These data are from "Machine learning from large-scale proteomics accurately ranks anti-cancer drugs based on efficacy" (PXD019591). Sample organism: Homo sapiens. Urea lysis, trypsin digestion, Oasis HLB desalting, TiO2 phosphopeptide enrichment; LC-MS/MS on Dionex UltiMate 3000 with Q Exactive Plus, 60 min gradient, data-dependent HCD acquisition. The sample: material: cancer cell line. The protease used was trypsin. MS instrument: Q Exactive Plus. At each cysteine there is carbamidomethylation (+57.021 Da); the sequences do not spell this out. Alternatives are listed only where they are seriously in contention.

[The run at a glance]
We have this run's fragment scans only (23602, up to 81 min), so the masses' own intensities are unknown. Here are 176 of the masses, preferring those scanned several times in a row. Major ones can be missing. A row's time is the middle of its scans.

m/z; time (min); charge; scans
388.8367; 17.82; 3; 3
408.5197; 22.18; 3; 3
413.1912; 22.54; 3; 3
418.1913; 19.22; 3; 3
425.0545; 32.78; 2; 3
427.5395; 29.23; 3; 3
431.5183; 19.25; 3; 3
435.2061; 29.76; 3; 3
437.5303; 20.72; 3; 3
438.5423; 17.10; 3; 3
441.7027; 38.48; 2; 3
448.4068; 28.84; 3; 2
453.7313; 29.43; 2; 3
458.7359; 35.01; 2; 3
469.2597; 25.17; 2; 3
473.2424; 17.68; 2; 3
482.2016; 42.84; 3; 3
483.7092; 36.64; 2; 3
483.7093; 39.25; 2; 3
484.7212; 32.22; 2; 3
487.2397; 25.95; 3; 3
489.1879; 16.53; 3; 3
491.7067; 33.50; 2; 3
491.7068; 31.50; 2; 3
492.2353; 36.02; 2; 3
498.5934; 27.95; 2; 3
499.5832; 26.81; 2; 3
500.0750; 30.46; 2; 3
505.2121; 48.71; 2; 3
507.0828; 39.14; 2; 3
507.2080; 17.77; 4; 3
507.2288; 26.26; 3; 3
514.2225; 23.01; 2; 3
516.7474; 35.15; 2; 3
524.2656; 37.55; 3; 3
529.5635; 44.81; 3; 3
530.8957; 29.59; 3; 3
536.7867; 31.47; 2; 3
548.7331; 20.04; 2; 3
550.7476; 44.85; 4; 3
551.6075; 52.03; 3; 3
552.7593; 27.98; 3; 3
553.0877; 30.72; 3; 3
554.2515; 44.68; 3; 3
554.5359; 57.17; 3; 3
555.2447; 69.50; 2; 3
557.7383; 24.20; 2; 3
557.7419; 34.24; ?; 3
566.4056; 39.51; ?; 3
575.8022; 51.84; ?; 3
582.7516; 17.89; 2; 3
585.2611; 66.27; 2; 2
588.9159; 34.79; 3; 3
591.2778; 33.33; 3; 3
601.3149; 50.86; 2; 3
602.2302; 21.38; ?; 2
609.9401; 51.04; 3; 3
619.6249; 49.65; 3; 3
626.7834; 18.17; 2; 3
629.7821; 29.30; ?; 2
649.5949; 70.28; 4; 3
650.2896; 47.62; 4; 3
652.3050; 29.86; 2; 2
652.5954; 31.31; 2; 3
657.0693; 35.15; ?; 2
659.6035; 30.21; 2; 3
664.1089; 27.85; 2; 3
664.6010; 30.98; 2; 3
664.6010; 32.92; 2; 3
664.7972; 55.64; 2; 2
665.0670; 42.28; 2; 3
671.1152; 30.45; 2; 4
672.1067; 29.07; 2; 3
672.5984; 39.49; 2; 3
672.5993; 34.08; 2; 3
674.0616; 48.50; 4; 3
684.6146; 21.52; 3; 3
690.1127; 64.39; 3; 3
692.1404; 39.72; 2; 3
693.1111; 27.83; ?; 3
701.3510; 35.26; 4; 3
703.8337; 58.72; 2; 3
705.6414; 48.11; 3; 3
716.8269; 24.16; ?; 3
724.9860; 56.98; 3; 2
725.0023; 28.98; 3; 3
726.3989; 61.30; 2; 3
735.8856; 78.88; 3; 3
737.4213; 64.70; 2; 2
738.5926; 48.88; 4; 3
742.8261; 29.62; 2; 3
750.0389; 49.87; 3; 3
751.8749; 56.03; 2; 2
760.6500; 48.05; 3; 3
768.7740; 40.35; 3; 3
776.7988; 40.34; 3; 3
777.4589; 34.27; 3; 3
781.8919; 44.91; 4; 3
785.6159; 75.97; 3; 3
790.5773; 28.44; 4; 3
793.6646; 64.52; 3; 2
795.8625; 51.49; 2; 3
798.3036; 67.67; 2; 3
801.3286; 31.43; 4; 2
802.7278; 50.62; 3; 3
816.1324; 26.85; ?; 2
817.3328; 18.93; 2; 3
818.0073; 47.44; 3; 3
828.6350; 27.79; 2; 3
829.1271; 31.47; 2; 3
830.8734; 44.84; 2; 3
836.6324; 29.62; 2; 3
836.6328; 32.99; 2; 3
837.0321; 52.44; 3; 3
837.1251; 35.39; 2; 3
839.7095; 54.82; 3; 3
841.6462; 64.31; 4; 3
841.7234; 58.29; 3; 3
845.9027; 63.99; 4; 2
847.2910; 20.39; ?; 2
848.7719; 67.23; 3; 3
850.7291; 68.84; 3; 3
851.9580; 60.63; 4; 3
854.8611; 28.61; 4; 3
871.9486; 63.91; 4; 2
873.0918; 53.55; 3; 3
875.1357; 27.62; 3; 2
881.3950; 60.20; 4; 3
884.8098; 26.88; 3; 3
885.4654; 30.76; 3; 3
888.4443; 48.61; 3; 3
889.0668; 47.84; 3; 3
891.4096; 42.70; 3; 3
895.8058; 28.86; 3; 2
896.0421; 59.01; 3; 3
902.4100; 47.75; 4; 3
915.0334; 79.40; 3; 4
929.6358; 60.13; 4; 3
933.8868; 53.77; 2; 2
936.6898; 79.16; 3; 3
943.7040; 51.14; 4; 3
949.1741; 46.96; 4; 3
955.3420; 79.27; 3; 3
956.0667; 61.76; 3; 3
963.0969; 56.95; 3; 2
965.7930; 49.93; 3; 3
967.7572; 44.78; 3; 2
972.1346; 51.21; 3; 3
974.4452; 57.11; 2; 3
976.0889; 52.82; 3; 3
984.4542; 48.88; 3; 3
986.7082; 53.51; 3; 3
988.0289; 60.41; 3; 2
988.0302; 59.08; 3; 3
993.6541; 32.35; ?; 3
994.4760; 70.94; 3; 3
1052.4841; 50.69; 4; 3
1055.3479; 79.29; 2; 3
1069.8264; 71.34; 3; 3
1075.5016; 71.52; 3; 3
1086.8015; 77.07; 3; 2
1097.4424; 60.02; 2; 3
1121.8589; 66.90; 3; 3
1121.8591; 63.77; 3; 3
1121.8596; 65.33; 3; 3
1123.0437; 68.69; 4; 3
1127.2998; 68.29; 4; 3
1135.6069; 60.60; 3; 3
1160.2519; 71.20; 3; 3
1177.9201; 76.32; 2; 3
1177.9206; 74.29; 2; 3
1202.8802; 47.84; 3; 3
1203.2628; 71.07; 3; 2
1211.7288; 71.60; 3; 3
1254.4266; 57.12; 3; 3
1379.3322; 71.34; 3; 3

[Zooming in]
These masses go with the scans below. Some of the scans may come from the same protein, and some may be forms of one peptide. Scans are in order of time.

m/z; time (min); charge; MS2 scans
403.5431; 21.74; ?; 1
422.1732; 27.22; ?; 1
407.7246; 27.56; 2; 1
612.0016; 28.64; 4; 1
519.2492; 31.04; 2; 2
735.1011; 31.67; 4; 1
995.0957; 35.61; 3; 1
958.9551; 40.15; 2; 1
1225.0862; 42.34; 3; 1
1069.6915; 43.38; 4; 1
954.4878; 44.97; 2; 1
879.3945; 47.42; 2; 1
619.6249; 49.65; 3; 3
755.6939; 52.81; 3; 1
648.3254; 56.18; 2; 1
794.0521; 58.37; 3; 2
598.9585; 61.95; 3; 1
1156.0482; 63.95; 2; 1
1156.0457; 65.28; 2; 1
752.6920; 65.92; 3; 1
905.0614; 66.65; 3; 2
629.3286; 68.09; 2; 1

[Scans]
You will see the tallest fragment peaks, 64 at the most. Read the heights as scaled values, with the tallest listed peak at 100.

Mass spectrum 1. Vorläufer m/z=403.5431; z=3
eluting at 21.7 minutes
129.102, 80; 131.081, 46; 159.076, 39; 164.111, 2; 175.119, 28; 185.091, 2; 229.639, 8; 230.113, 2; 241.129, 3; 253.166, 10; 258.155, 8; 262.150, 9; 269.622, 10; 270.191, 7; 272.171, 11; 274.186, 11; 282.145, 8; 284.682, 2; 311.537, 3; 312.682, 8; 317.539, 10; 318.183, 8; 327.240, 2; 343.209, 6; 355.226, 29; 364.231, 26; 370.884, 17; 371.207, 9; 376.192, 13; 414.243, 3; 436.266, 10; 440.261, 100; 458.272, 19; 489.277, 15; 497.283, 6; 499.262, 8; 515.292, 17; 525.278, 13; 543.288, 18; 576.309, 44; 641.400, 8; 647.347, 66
What each peak is: {"175.119": "y1", "274.186": "y2", "269.622": "y4++", "258.155": "b2", "543.288": "b5", "343.209": "y3-H3PO4", "440.261": "y4-H3PO4", "284.682": "y5-H3PO4++", "241.129": "b2-NH3", "525.278": "b5-H2O", "515.292": "a5", "370.884": "parent-H3PO4+++"}
Peptide call: RTPSTKPS(ph)VR (strong)
From: Protein MTSS 1 (MTSS1, O43312)

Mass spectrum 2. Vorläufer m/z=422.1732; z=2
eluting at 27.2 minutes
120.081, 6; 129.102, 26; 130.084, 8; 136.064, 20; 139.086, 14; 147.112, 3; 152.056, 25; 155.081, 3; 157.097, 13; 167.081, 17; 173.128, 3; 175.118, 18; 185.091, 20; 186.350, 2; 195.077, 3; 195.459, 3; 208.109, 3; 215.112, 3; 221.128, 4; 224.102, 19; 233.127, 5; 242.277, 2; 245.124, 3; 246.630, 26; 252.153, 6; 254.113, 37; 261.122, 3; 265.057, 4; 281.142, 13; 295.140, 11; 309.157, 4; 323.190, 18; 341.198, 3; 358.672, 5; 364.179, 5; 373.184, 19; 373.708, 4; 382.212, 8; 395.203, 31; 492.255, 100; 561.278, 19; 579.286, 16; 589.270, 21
What each peak is: {"175.118": "y1", "395.203": "y3", "492.255": "y4", "246.630": "y4++", "579.286": "y5", "265.057": "b2", "215.112": "y2-NH3", "561.278": "y5-H2O", "281.142": "y5-H2O++", "167.081": "b2-H3PO4", "254.113": "b3-H3PO4", "373.184": "parent-H3PO4++", "157.097": "internal PS-CO", "185.091": "internal PS", "233.127": "internal PY-CO", "261.122": "internal PY"}
Peptide call: S(ph)PSPYGR (moderate) or SPS(ph)PYGR (very weak)
From: Cyclin-dependent kinase 12 (CDK12, Q9NYV4)

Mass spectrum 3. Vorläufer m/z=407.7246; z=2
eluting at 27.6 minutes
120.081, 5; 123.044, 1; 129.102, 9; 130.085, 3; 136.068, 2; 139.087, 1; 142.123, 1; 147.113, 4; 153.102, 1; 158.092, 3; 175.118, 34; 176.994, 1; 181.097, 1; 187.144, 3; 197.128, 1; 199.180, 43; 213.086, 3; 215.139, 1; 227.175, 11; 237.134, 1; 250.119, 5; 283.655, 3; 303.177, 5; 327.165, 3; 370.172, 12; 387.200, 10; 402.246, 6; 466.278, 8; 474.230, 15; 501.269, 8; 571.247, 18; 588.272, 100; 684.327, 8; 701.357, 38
What each peak is: {"175.118": "y1", "387.200": "y3", "474.230": "y4", "588.272": "y5", "701.357": "y6", "227.175": "b2", "158.092": "y1-NH3", "370.172": "y3-NH3", "571.247": "y5-NH3", "684.327": "y6-NH3", "199.180": "a2", "213.086": "internal PD"}
Peptide call: ILNSPDR (moderate) or LLNSPDR (very weak)
From: 14-3-3 protein epsilon (YWHAE, P62258) (or a close relative)

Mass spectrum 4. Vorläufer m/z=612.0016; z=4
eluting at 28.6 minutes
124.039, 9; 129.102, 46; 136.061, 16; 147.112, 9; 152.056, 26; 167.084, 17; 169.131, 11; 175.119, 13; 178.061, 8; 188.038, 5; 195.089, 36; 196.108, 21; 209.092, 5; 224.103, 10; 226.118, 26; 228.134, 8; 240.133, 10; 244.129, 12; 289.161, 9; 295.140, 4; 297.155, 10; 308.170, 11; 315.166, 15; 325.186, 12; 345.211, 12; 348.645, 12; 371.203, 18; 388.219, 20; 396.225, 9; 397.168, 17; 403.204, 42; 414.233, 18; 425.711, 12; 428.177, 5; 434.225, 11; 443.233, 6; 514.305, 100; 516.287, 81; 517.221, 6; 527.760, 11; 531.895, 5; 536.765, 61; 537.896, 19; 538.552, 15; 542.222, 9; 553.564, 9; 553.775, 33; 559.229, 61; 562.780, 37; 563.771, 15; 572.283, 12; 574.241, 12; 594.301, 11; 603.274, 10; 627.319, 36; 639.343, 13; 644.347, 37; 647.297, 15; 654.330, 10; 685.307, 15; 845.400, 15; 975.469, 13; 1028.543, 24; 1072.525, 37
What each peak is: {"175.119": "y1", "289.161": "y2", "403.204": "y3", "516.287": "y4", "644.347": "y5", "371.203": "y6++", "167.084": "b3++", "627.319": "y5-NH3", "434.225": "y8-H3PO4++"}
Peptide call: GM(ox)KDDKEEEEDGTGS(ph)PQLNNR (moderate) or GM(ox)KDDKEEEEDGT(ph)GSPQLNNR (very weak)
From: Beta-arrestin-1 (ARRB1, P49407)

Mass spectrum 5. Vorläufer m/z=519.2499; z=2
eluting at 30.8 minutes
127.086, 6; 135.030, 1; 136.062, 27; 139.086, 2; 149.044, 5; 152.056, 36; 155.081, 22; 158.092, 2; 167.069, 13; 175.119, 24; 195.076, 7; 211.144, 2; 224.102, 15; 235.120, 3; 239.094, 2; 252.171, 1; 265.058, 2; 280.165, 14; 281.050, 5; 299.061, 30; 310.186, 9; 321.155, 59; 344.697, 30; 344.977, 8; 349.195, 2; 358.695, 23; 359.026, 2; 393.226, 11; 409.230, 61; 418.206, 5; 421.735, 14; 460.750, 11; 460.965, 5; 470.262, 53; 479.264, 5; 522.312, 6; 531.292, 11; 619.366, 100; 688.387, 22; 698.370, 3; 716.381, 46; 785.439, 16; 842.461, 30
What each peak is: {"175.119": "y1", "409.230": "y3", "522.312": "y4", "619.366": "y5", "310.186": "y5++", "155.081": "b2", "158.092": "y1-NH3", "688.387": "y6-H3PO4", "344.697": "y6-H3PO4++", "785.439": "y7-H3PO4", "393.226": "y7-H3PO4++", "842.461": "y8-H3PO4", "421.735": "y8-H3PO4++", "321.155": "b4-H3PO4", "418.206": "b5-H3PO4", "531.292": "b6-H3PO4", "127.086": "a2", "470.262": "parent-H3PO4++", "211.144": "internal PL", "235.120": "internal PH", "265.058": "internal PS(ph)"}
Peptide call: PGPS(ph)PLPHR (very strong)
From: U1 small nuclear ribonucleoprotein 70 kDa (SNRNP70, P08621)

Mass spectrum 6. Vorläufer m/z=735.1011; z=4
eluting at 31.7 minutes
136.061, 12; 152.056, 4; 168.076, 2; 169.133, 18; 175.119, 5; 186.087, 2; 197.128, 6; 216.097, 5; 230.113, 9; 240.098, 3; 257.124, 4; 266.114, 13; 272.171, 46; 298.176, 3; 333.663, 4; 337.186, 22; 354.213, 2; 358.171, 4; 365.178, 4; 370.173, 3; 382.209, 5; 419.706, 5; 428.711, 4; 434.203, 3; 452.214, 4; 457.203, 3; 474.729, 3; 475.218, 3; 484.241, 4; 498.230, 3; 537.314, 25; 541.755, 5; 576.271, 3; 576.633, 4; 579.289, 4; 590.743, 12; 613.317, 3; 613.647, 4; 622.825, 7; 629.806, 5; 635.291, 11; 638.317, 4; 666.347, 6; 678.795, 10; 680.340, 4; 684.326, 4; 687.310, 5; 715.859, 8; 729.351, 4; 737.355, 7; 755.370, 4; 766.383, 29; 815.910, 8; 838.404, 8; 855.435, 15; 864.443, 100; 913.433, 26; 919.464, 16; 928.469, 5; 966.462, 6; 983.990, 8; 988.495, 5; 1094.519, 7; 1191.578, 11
What each peak is: {"175.119": "y1", "272.171": "y2", "635.291": "y5", "913.433": "y16++", "186.087": "b2", "382.209": "b4", "684.326": "b7", "755.370": "b8", "537.314": "y5-H3PO4", "988.495": "y9-H3PO4", "622.825": "y11-H3PO4++", "680.340": "y12-H3PO4++", "715.859": "y13-H3PO4++", "766.383": "y14-H3PO4++", "864.443": "y16-H3PO4++", "928.469": "y17-H3PO4++", "168.076": "b2-H2O", "266.114": "b3-NH3", "365.178": "b4-NH3", "452.214": "b5-NH3", "579.289": "b6-H2O", "737.355": "b8-H2O", "838.404": "b9-H2O", "966.462": "b10-H2O", "1094.519": "b11-H2O", "1191.578": "b12-H2O", "354.213": "a4", "169.133": "internal PV-CO", "197.128": "internal PV", "216.097": "internal SQ", "230.113": "internal TQ", "257.124": "internal QQ", "298.176": "internal PVT", "358.171": "internal TQQ", "484.241": "internal PVTAD"}
Peptide call: QGPVSQSATQQPVTADKQQGHEPVS(ph)PR (very strong)
From: WW domain-containing adapter protein with coiled-coil (WAC, Q9BTA9)

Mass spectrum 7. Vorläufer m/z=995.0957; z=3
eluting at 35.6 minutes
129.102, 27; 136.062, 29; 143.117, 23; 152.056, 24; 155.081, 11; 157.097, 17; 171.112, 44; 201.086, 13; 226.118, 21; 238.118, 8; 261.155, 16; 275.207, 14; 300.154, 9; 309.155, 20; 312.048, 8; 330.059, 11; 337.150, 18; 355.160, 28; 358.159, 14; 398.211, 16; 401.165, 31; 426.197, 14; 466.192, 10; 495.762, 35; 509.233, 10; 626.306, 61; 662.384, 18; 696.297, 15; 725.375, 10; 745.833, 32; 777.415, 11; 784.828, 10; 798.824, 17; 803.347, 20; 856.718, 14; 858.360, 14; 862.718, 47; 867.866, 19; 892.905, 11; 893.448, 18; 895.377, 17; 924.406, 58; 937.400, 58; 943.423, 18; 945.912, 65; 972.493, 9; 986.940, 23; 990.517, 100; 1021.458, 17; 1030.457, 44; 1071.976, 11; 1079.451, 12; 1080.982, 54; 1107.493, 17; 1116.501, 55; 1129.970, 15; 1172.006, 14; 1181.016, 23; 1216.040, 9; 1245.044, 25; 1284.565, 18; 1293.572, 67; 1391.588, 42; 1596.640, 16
What each peak is: {"261.155": "y2", "398.211": "y3", "626.306": "y5", "725.375": "y6", "990.517": "y9", "495.762": "y9++", "1079.451": "y20++", "895.377": "y26+++", "171.112": "b2", "300.154": "b3", "129.102": "y1-H2O", "892.905": "y17-H3PO4++", "943.423": "y18-H3PO4++", "986.940": "y19-H3PO4++", "1030.457": "y20-H3PO4++", "1116.501": "y22-H3PO4++", "1181.016": "y23-H3PO4++", "1245.044": "y25-H3PO4++", "1293.572": "y26-H3PO4++", "143.117": "a2", "155.081": "internal PG", "201.086": "internal AE", "226.118": "internal PGA", "355.160": "internal AEPG", "426.197": "internal PGAEA"}
Peptide call: VAEPGAEATSSTGEESGS(ph)EHPPAVPMHNK (weak) or VAEPGAEATSSTGEES(ph)GSEHPPAVPMHNK (weak)
From: Ribosomal RNA processing protein 1 homolog B (RRP1B, Q14684)

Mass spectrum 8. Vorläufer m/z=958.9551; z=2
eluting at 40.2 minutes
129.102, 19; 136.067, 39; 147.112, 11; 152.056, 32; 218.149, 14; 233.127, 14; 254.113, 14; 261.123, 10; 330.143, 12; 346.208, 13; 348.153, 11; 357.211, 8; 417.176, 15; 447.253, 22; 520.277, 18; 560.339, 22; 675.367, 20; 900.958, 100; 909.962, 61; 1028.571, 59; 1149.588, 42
What each peak is: {"147.112": "y1", "218.149": "y2", "346.208": "y3", "447.253": "y4", "560.339": "y5", "675.367": "y6", "1028.571": "y9", "261.123": "b2", "348.153": "b3", "129.102": "y1-H2O", "330.143": "b3-H2O", "417.176": "b4-H2O", "233.127": "a2", "909.962": "parent-H3PO4++", "357.211": "internal KDL"}
Peptide call: YPSSISSS(ph)PQKDLTQAK (weak) or YPSS(ph)ISSSPQKDLTQAK (very weak) or YPSSIS(ph)SSPQKDLTQAK (very weak) or YPSSISS(ph)SPQKDLTQAK (very weak)
From: Ubiquitin-associated protein 2-like (UBAP2L, Q14157)

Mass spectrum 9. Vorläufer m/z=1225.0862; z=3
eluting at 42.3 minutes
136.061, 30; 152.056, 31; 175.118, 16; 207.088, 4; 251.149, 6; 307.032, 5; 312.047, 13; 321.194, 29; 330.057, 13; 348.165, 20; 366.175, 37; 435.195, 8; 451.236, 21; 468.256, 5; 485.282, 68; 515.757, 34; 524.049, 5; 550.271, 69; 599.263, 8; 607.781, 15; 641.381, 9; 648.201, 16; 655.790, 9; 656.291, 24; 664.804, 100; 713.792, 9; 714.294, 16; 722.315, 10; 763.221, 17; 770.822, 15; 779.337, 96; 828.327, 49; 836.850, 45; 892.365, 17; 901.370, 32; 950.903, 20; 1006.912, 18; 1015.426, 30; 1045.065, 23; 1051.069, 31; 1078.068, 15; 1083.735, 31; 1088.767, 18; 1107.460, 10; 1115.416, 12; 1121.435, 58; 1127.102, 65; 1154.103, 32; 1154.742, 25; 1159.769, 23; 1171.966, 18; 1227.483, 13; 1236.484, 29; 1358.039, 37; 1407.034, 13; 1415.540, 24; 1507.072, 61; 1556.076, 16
What each peak is: {"175.118": "y1", "485.282": "y4", "641.381": "y5", "321.194": "y5++", "451.236": "y7++", "515.757": "y8++", "599.263": "y9++", "713.792": "y11++", "828.327": "y13++", "366.175": "b3", "648.201": "b5", "763.221": "b6", "468.256": "y4-NH3", "550.271": "y9-H3PO4++", "607.781": "y10-H3PO4++", "664.804": "y11-H3PO4++", "722.315": "y12-H3PO4++", "779.337": "y13-H3PO4++", "836.850": "y14-H3PO4++", "901.370": "y15-H3PO4++", "950.903": "y16-H3PO4++", "1015.426": "y17-H3PO4++", "1407.034": "y23-H3PO4++", "348.165": "b3-H2O", "435.195": "b4-H3PO4", "251.149": "internal LH"}
Peptide call: DLHS(ph)DDNEEES(ph)DEVEDNDNDS(ph)EMERPVNR (very strong)
From: Protein AF-9 (MLLT3, P42568)

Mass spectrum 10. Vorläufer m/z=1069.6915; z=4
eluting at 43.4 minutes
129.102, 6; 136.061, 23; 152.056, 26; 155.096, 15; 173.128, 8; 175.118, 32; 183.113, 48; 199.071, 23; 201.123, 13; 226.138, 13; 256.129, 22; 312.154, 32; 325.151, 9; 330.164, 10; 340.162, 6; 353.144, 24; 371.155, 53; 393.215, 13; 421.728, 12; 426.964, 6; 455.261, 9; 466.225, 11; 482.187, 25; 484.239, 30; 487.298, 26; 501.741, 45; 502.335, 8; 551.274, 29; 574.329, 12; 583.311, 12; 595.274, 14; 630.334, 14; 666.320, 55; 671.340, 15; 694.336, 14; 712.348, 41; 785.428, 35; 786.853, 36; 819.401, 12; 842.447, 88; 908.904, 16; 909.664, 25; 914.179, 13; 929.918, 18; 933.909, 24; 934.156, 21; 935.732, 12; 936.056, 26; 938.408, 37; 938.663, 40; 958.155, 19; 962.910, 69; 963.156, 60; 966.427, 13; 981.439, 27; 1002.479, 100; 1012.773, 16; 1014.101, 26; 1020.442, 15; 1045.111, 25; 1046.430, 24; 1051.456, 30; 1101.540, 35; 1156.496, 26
What each peak is: {"175.118": "y1", "487.298": "y4", "574.329": "y5", "785.428": "y7", "393.215": "y7++", "842.447": "y8", "421.728": "y8++", "1002.479": "y9", "501.741": "y9++", "1101.540": "y10", "551.274": "y10++", "666.320": "y12++", "201.123": "b2", "330.164": "b3", "484.239": "b5", "671.340": "y6-NH3", "786.853": "y15-H3PO4++", "183.113": "b2-H2O", "312.154": "b3-H2O", "466.225": "b5-H2O", "981.439": "b18-H3PO4++", "173.128": "a2", "256.129": "internal PGT", "371.155": "internal SEPG", "583.311": "internal PGTDLV"}
Peptide call: LSEPGTDLVEPS(ph)PKHT(ph)PNTSDNEGS(ph)DTEVCGPNSPSKR (very weak) or LSEPGTDLVEPS(ph)PKHTPNTS(ph)DNEGS(ph)DTEVCGPNSPSKR (very weak) or LSEPGT(ph)DLVEPS(ph)PKHTPNTSDNEGS(ph)DTEVCGPNSPSKR (very weak) or LSEPGTDLVEPS(ph)PKHTPNT(ph)SDNEGS(ph)DTEVCGPNSPSKR (very weak)
From: PDZ domain-containing protein 8 (PDZD8, Q8NEN9), if the peptide is right

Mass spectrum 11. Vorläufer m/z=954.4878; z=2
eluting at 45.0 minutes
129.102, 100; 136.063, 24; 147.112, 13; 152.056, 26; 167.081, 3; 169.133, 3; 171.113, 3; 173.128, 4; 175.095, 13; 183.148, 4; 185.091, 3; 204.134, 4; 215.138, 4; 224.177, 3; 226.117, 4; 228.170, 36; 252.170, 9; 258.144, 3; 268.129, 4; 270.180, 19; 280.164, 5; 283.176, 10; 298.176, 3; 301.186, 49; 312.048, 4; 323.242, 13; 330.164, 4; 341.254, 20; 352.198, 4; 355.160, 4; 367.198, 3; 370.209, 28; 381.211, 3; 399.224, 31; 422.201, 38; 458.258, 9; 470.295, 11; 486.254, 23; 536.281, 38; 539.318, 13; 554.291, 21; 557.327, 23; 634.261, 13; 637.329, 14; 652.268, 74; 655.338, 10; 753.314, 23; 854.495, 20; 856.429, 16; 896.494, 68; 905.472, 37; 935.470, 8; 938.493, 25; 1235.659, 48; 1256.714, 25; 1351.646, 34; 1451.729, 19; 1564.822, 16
What each peak is: {"147.112": "y1", "204.134": "y2", "301.186": "y3", "652.268": "y6", "753.314": "y7", "1351.646": "y13", "228.170": "b2", "341.254": "b3", "470.295": "b4", "557.327": "b5", "854.495": "b8", "1256.714": "b12", "129.102": "y1-H2O", "283.176": "y3-H2O", "370.209": "y4-H3PO4", "554.291": "y6-H3PO4", "634.261": "y6-H2O", "655.338": "y7-H3PO4", "323.242": "b3-H2O", "539.318": "b5-H2O", "280.164": "internal PTV-H2O", "298.176": "internal PTV", "330.164": "internal LES", "399.224": "internal LTPS", "458.258": "internal KLES", "486.254": "internal PTVST"}
Peptide call: VKLESPTVSTLTPSS(ph)PGK (very strong)
From: Pyrroline-5-carboxylate reductase 2 (PYCR2, Q96C36)

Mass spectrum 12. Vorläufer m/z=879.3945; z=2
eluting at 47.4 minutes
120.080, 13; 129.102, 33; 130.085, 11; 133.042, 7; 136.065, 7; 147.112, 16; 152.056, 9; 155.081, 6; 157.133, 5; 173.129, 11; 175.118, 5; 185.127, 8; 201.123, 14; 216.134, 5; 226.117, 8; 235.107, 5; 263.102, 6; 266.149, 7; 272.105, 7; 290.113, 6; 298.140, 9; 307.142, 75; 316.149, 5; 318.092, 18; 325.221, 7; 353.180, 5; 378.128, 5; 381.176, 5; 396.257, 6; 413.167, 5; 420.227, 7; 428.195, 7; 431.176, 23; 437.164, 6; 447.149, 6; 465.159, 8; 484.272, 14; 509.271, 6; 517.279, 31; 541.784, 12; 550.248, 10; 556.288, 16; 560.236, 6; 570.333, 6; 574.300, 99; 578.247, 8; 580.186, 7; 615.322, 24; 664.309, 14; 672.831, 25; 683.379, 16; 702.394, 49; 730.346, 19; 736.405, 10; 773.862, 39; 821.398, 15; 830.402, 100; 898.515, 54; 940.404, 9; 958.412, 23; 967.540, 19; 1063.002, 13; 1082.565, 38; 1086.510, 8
What each peak is: {"147.112": "y1", "307.142": "y2", "420.227": "y3", "517.279": "y4", "574.300": "y5", "702.394": "y6", "898.515": "y8", "664.309": "y11++", "201.123": "b2", "316.149": "b3", "431.176": "b4", "578.247": "b5", "129.102": "y1-H2O", "130.085": "y1-NH3", "290.113": "y2-NH3", "967.540": "y9-H3PO4", "484.272": "y9-H3PO4++", "1082.565": "y10-H3PO4", "541.784": "y10-H3PO4++", "615.322": "y11-H3PO4++", "672.831": "y12-H3PO4++", "730.346": "y13-H3PO4++", "773.862": "y14-H3PO4++", "298.140": "b3-H2O", "413.167": "b4-H2O", "560.236": "b5-H2O", "958.412": "b9-H3PO4", "1086.510": "b10-H3PO4", "173.129": "a2", "550.248": "a5", "830.402": "parent-H3PO4++", "155.081": "internal GP", "235.107": "internal DF-CO", "263.102": "internal DF", "318.092": "internal SDD", "325.221": "internal PVK", "378.128": "internal DDF", "396.257": "internal KGPL", "428.195": "internal GPLC", "465.159": "internal SDDF", "120.080": "immonium F", "133.042": "immonium C(cam)"}
Peptide call: LSDDFDS(ph)PVKGPLCK (very strong)
From: Remodeling and spacing factor 1 (RSF1, Q96T23)

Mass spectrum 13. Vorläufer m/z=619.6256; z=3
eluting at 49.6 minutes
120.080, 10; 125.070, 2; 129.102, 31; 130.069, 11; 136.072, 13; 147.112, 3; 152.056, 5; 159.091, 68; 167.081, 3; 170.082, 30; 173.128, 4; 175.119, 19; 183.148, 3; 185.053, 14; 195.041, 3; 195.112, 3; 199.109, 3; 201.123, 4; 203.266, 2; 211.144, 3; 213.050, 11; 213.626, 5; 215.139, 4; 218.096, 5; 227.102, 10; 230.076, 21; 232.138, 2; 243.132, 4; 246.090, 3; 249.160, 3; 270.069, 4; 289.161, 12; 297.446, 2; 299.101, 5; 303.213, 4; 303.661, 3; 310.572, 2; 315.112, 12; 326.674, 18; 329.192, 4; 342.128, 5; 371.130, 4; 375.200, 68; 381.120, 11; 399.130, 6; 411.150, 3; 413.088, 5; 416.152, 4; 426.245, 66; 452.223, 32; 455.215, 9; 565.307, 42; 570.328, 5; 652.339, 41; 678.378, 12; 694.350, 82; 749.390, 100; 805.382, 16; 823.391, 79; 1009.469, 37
What each peak is: {"175.119": "y1", "232.138": "y2", "329.192": "y3", "426.245": "y4", "213.626": "y4++", "652.339": "y6", "326.674": "y6++", "749.390": "y7", "375.200": "y7++", "246.090": "b2", "413.088": "b3", "315.112": "b3-H3PO4", "218.096": "a2", "342.128": "internal PDE", "455.215": "internal PDEI"}
Peptide call: NMS(ph)PDEIKIPPEPPGR (very strong)
From: SAP30-binding protein (SAP30BP, Q9UHR5)

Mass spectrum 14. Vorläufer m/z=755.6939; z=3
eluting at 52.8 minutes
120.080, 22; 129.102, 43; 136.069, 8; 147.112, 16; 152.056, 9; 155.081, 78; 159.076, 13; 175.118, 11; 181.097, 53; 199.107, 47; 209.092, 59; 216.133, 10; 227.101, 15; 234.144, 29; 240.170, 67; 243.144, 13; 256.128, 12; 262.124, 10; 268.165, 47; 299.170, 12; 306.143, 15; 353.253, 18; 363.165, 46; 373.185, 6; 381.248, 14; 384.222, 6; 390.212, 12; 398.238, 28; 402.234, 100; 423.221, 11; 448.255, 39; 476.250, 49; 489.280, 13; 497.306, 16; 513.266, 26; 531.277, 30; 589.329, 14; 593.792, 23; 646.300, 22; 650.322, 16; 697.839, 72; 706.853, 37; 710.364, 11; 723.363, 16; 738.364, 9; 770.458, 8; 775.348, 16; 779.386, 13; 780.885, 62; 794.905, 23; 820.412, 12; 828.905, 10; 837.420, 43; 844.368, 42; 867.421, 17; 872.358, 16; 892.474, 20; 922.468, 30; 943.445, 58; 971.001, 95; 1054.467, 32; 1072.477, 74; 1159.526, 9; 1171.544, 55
What each peak is: {"147.112": "y1", "234.144": "y2", "402.234": "y4", "531.277": "y5", "646.300": "y6", "775.348": "y7", "227.101": "b2", "129.102": "y1-H2O", "216.133": "y2-H2O", "384.222": "y4-H2O", "513.266": "y5-H2O", "844.368": "y8-H3PO4", "943.445": "y9-H3PO4", "1072.477": "y10-H3PO4", "1171.544": "y11-H3PO4", "650.322": "y12-H3PO4++", "780.885": "y14-H3PO4++", "837.420": "y15-H3PO4++", "922.468": "y17-H3PO4++", "971.001": "y18-H3PO4++", "209.092": "b2-H2O", "306.143": "b3-H2O", "363.165": "b4-H2O", "476.250": "b5-H2O", "589.329": "b6-H2O", "199.107": "a2", "155.081": "internal PG", "159.076": "internal AS", "243.144": "internal NK", "256.128": "internal PAS", "268.165": "internal PGL", "381.248": "internal PGLI", "390.212": "internal FNK", "489.280": "internal FNKV", "120.080": "immonium F"}
Peptide call: EPPGLIFNKVEVS(ph)EDEPASK (very strong)
From: Surfeit locus protein 6 (SURF6, O75683)

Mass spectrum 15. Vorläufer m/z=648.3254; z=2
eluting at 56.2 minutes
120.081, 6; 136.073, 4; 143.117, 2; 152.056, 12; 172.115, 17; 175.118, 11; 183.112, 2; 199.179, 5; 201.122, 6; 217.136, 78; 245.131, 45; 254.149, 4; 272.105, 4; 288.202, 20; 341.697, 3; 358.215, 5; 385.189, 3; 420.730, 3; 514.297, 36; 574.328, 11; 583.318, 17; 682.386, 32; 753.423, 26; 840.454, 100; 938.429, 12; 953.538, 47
What each peak is: {"175.118": "y1", "288.202": "y2", "514.297": "y4", "938.429": "y8", "245.131": "b2", "358.215": "b3", "583.318": "y5-H3PO4", "682.386": "y6-H3PO4", "341.697": "y6-H3PO4++", "753.423": "y7-H3PO4", "840.454": "y8-H3PO4", "420.730": "y8-H3PO4++", "953.538": "y9-H3PO4", "217.136": "a2", "183.112": "internal IS-H2O", "201.122": "internal IS"}
Peptide call: MLISAVS(ph)PEIR (very strong)
From: Transcription factor E2F8 (E2F8, A0AVK6)

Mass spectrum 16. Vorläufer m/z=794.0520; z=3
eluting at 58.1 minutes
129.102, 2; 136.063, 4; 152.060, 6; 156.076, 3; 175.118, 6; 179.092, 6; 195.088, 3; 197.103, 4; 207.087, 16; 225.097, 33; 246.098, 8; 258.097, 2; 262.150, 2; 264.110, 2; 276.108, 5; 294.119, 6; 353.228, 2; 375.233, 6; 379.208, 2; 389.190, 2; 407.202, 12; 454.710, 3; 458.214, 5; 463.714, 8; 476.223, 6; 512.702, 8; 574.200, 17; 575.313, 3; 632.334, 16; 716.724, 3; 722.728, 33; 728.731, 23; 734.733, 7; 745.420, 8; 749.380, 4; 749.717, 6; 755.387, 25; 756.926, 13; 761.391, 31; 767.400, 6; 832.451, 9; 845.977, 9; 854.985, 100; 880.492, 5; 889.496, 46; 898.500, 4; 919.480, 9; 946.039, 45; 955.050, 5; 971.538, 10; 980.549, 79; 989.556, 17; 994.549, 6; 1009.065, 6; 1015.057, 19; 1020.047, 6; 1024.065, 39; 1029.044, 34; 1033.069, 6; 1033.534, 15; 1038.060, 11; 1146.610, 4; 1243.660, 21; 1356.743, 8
What each peak is: {"175.118": "y1", "262.150": "y2", "375.233": "y3", "575.313": "y5", "632.334": "y6", "745.420": "y7", "832.451": "y8", "919.480": "y9", "1146.610": "y11", "1243.660": "y12", "1356.743": "y13", "756.926": "y14++", "854.985": "y16++", "225.097": "b2", "512.702": "b8++", "845.977": "y16-H2O++", "889.496": "y17-H3PO4++", "946.039": "y18-H3PO4++", "207.087": "b2-H2O", "294.119": "b3-H3PO4", "407.202": "b4-H3PO4", "574.200": "b5-H3PO4", "463.714": "b8-H3PO4++", "197.103": "a2", "761.391": "parent-H3PO4+++", "353.228": "internal PVR"}
Peptide call: HSS(ph)IS(ph)PVRLPLNSSLGAELSR (moderate) or HS(ph)SIS(ph)PVRLPLNSSLGAELSR (very weak)
From: Cyclin-dependent kinase 12 (CDK12, Q9NYV4)

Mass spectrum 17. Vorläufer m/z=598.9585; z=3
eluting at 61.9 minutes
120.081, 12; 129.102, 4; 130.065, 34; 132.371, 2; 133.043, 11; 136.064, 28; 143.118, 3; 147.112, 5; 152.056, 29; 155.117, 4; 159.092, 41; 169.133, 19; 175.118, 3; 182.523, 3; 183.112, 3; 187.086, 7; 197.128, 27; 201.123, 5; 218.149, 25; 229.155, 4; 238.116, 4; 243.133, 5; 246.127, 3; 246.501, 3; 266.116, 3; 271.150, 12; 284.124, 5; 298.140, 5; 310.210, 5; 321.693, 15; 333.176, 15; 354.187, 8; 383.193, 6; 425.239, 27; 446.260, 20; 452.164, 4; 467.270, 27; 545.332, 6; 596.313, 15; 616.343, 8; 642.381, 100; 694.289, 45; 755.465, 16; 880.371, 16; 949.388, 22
What each peak is: {"147.112": "y1", "218.149": "y2", "333.176": "y3", "446.260": "y4", "545.332": "y5", "642.381": "y6", "321.693": "y6++", "755.465": "y7", "271.150": "b2", "452.164": "b3", "694.289": "b5", "880.371": "b6", "129.102": "y1-H2O", "201.123": "y2-NH3", "354.187": "b3-H3PO4", "467.270": "b4-H3PO4", "596.313": "b5-H3PO4", "169.133": "internal PV-CO", "197.128": "internal PV", "243.133": "internal LE", "310.210": "internal LPV", "425.239": "internal PVID", "133.043": "immonium C(cam)", "159.092": "immonium W"}
Peptide call: RNT(ph)LEWCLPVIDAK (very strong)
From: Coatomer subunit delta (ARCN1, P48444)

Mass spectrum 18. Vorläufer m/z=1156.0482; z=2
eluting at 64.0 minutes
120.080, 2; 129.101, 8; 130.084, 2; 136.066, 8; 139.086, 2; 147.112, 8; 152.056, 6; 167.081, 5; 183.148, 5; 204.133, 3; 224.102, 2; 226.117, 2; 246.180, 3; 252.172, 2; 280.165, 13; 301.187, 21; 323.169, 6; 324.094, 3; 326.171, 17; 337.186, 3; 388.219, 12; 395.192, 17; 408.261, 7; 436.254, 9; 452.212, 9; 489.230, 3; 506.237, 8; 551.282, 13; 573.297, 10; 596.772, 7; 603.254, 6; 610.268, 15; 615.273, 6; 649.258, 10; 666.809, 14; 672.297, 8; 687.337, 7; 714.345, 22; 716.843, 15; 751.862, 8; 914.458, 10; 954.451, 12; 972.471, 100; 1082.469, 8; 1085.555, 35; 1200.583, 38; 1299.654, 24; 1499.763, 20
What each peak is: {"147.112": "y1", "204.133": "y2", "301.187": "y3", "388.219": "y4", "573.297": "y6", "687.337": "y7", "972.471": "y10", "1085.555": "y11", "1200.583": "y12", "1299.654": "y13", "1499.763": "y15", "324.094": "b3", "649.258": "b6", "130.084": "y1-NH3", "139.086": "b2-H2O", "226.117": "b3-H3PO4", "323.169": "b4-H3PO4", "436.254": "b5-H3PO4", "551.282": "b6-H3PO4", "714.345": "b7-H3PO4", "914.458": "b9-H3PO4", "129.101": "a2", "326.171": "internal PLD", "489.230": "internal PLDY"}
Peptide call: VGS(ph)PLDYSLVDLPSTNGQSPGK (very strong)
From: Remodeling and spacing factor 1 (RSF1, Q96T23)

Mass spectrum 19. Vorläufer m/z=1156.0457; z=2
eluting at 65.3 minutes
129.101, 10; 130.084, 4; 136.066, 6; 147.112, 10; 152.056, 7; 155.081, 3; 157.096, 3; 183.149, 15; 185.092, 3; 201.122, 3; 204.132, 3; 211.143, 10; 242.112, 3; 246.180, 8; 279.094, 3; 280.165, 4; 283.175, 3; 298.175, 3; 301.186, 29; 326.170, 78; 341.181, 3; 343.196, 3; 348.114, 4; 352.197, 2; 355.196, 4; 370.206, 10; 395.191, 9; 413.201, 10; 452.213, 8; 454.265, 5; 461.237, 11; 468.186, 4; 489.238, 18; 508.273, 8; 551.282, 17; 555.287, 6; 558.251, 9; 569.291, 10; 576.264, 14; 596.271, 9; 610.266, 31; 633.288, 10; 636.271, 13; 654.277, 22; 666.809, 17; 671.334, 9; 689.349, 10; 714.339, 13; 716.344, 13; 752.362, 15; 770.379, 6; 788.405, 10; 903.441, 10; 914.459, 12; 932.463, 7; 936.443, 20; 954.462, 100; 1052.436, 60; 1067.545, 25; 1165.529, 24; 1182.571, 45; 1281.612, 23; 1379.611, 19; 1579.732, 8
Same precursor as scan 18. A modification may sit on another residue here, which would move the fragments between the two sites. Shared peaks include that scan's y1, y2 and y3.
What each peak is: {"147.112": "y1", "204.132": "y2", "301.186": "y3", "468.186": "y4", "1052.436": "y10", "1165.529": "y11", "1379.611": "y13", "1579.732": "y15", "157.096": "b2", "341.181": "b4", "454.265": "b5", "569.291": "b6", "932.463": "b9", "130.084": "y1-NH3", "283.175": "y3-H2O", "370.206": "y4-H3PO4", "555.287": "y6-H3PO4", "770.379": "y8-H3PO4", "954.462": "y10-H3PO4", "1067.545": "y11-H3PO4", "1182.571": "y12-H3PO4", "551.282": "b6-H2O", "714.339": "b7-H2O", "914.459": "b9-H2O", "129.101": "a2", "155.081": "internal PG", "183.149": "internal PL-CO", "185.092": "internal SP", "201.122": "internal SL", "211.143": "internal PL", "242.112": "internal GSP", "279.094": "internal DY", "280.165": "internal SPL-H2O", "298.175": "internal SPL", "326.170": "internal PLD", "355.196": "internal GSPL", "413.201": "internal SPLD", "576.264": "internal PLDYS", "689.349": "internal PLDYSL"}
Peptide call: VGSPLDYSLVDLPSTNGQS(ph)PGK (very strong)
From: Remodeling and spacing factor 1 (RSF1, Q96T23)

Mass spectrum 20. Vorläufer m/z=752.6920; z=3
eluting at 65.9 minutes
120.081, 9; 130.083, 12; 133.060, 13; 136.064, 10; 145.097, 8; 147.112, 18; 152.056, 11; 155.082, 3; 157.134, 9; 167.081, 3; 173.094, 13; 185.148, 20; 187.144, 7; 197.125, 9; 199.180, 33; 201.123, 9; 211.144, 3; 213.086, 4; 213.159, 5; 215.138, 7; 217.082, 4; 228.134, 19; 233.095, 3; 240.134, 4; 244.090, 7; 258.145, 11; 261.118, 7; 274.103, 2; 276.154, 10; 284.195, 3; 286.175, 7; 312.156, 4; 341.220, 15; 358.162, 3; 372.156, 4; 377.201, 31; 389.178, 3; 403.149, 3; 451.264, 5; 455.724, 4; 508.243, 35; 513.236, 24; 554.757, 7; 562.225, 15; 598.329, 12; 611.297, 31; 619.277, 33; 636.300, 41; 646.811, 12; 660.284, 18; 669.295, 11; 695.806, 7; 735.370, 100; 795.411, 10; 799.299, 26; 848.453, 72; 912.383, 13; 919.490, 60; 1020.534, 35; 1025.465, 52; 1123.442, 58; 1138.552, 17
What each peak is: {"147.112": "y1", "276.154": "y2", "377.201": "y3", "508.243": "y4", "636.300": "y5", "735.370": "y6", "848.453": "y7", "919.490": "y8", "1020.534": "y9", "451.264": "b4", "598.329": "b5", "1123.442": "b9", "562.225": "b9++", "669.295": "b11++", "258.145": "y2-H2O", "619.277": "y5-NH3", "795.411": "b7-H3PO4", "455.724": "b8-H3PO4++", "1025.465": "b9-H3PO4", "513.236": "b9-H3PO4++", "1138.552": "b10-H3PO4", "660.284": "b11-H2O++", "695.806": "b12-H2O++", "199.180": "a2", "187.144": "internal LT-CO", "201.123": "internal IS", "213.159": "internal LV", "215.138": "internal LT", "228.134": "internal VQ", "233.095": "internal MT", "244.090": "internal QD", "284.195": "internal ALV", "286.175": "internal LTA", "341.220": "internal LVQ", "120.081": "immonium F"}
Peptide call: IISHFS(ph)QDDLTALVQMTEK (very strong)
From: Activating signal cointegrator 1 complex subunit 3 (ASCC3, Q8N3C0)

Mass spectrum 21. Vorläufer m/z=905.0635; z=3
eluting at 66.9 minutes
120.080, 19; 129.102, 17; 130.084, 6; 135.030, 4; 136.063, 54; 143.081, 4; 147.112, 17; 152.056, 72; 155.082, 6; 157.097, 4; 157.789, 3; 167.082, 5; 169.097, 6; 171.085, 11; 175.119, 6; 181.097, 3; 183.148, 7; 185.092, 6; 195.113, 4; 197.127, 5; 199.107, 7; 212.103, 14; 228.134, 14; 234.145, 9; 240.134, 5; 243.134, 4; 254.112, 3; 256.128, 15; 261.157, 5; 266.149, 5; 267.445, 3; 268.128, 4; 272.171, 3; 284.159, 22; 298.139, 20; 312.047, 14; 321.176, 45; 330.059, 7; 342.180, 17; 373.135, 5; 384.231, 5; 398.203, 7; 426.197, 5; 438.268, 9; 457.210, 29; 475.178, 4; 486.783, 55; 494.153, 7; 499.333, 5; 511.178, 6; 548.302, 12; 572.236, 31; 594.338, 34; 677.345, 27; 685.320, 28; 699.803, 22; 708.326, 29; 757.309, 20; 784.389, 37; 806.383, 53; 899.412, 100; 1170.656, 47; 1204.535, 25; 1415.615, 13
What each peak is: {"147.112": "y1", "234.145": "y2", "321.176": "y3", "548.302": "y5", "677.345": "y6", "806.383": "y7", "757.309": "y13++", "129.102": "y1-H2O", "130.084": "y1-NH3", "1204.535": "y11-H3PO4", "1415.615": "y13-H3PO4", "284.159": "b3-H2O", "342.180": "internal PPF", "373.135": "internal EEN", "426.197": "internal VDPN", "457.210": "internal PPFD", "475.178": "internal PFDD", "572.236": "internal PPFDD", "685.320": "internal PPFDDI", "120.080": "immonium F"}
Peptide call: STLPPFDDIVDPNDS(ph)DVEENISSK (strong)
From: Protein AF-9 (MLLT3, P42568)

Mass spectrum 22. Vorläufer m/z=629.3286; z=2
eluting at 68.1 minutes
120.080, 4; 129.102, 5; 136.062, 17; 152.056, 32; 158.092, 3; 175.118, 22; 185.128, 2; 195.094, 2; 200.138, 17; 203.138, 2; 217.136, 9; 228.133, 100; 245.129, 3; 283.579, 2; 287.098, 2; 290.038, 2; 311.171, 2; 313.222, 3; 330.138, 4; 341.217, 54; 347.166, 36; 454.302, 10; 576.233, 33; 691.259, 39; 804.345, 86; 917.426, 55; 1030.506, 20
What each peak is: {"691.259": "y5", "804.345": "y6", "917.426": "y7", "1030.506": "y8", "228.133": "b2", "341.217": "b3", "454.302": "b4", "200.138": "a2", "313.222": "a3"}
Peptide call: INILLQTY(ph)IS (very weak) or INILLQTYIS(ph) (very weak)
From: Activating signal cointegrator 1 complex subunit 3 (ASCC3, Q8N3C0), if the peptide is right

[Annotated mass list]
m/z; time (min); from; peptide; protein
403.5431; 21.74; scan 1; RTPSTKPS(ph)VR; MTSS1
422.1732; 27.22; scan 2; S(ph)PSPYGR (site uncertain); CDK12
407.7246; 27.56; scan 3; ILNSPDR (I or L uncertain); YWHAE (or a close relative)
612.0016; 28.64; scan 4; GM(ox)KDDKEEEEDGTGS(ph)PQLNNR (site uncertain); ARRB1
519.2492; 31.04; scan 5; PGPS(ph)PLPHR; SNRNP70
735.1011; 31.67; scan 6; QGPVSQSATQQPVTADKQQGHEPVS(ph)PR; WAC
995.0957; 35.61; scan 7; VAEPGAEATSSTGEESGS(ph)EHPPAVPMHNK (site uncertain); RRP1B
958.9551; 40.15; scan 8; YPSSISSS(ph)PQKDLTQAK (site uncertain); UBAP2L
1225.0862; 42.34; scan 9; DLHS(ph)DDNEEES(ph)DEVEDNDNDS(ph)EMERPVNR; MLLT3
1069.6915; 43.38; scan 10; LSEPGTDLVEPS(ph)PKHT(ph)PNTSDNEGS(ph)DTEVCGPNSPSKR (only a guess); PDZD8, if the peptide is right
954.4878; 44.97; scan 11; VKLESPTVSTLTPSS(ph)PGK; PYCR2
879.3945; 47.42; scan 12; LSDDFDS(ph)PVKGPLCK; RSF1
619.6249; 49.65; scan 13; NMS(ph)PDEIKIPPEPPGR; SAP30BP
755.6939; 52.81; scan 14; EPPGLIFNKVEVS(ph)EDEPASK; SURF6
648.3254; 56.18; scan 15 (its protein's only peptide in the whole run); MLISAVS(ph)PEIR; E2F8 (rests on one peptide)
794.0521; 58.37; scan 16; HSS(ph)IS(ph)PVRLPLNSSLGAELSR (site uncertain); CDK12
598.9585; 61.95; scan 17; RNT(ph)LEWCLPVIDAK; ARCN1
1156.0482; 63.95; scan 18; VGS(ph)PLDYSLVDLPSTNGQSPGK; RSF1
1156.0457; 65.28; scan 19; VGSPLDYSLVDLPSTNGQS(ph)PGK; RSF1
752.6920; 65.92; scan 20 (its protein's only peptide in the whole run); IISHFS(ph)QDDLTALVQMTEK; ASCC3 (rests on one peptide)
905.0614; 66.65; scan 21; STLPPFDDIVDPNDS(ph)DVEENISSK; MLLT3
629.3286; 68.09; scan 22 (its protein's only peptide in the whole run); INILLQTY(ph)IS (only a guess); ASCC3, if the peptide is right (rests on one peptide)

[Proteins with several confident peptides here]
- Scans 2 and 16: 2 peptides of Cyclin-dependent kinase 12 (CDK12, Q9NYV4). These scans cover residues 323-329 and 381-401 of its 1490 residues.
- Scans 9 and 21: 2 peptides of Protein AF-9 (MLLT3, P42568). These scans cover residues 350-373 and 409-437 of its 568 residues.
- Scans 12, 18 and 19: 2 peptides of Remodeling and spacing factor 1 (RSF1, Q96T23). These scans cover residues 391-405 and 1357-1378 of its 1441 residues.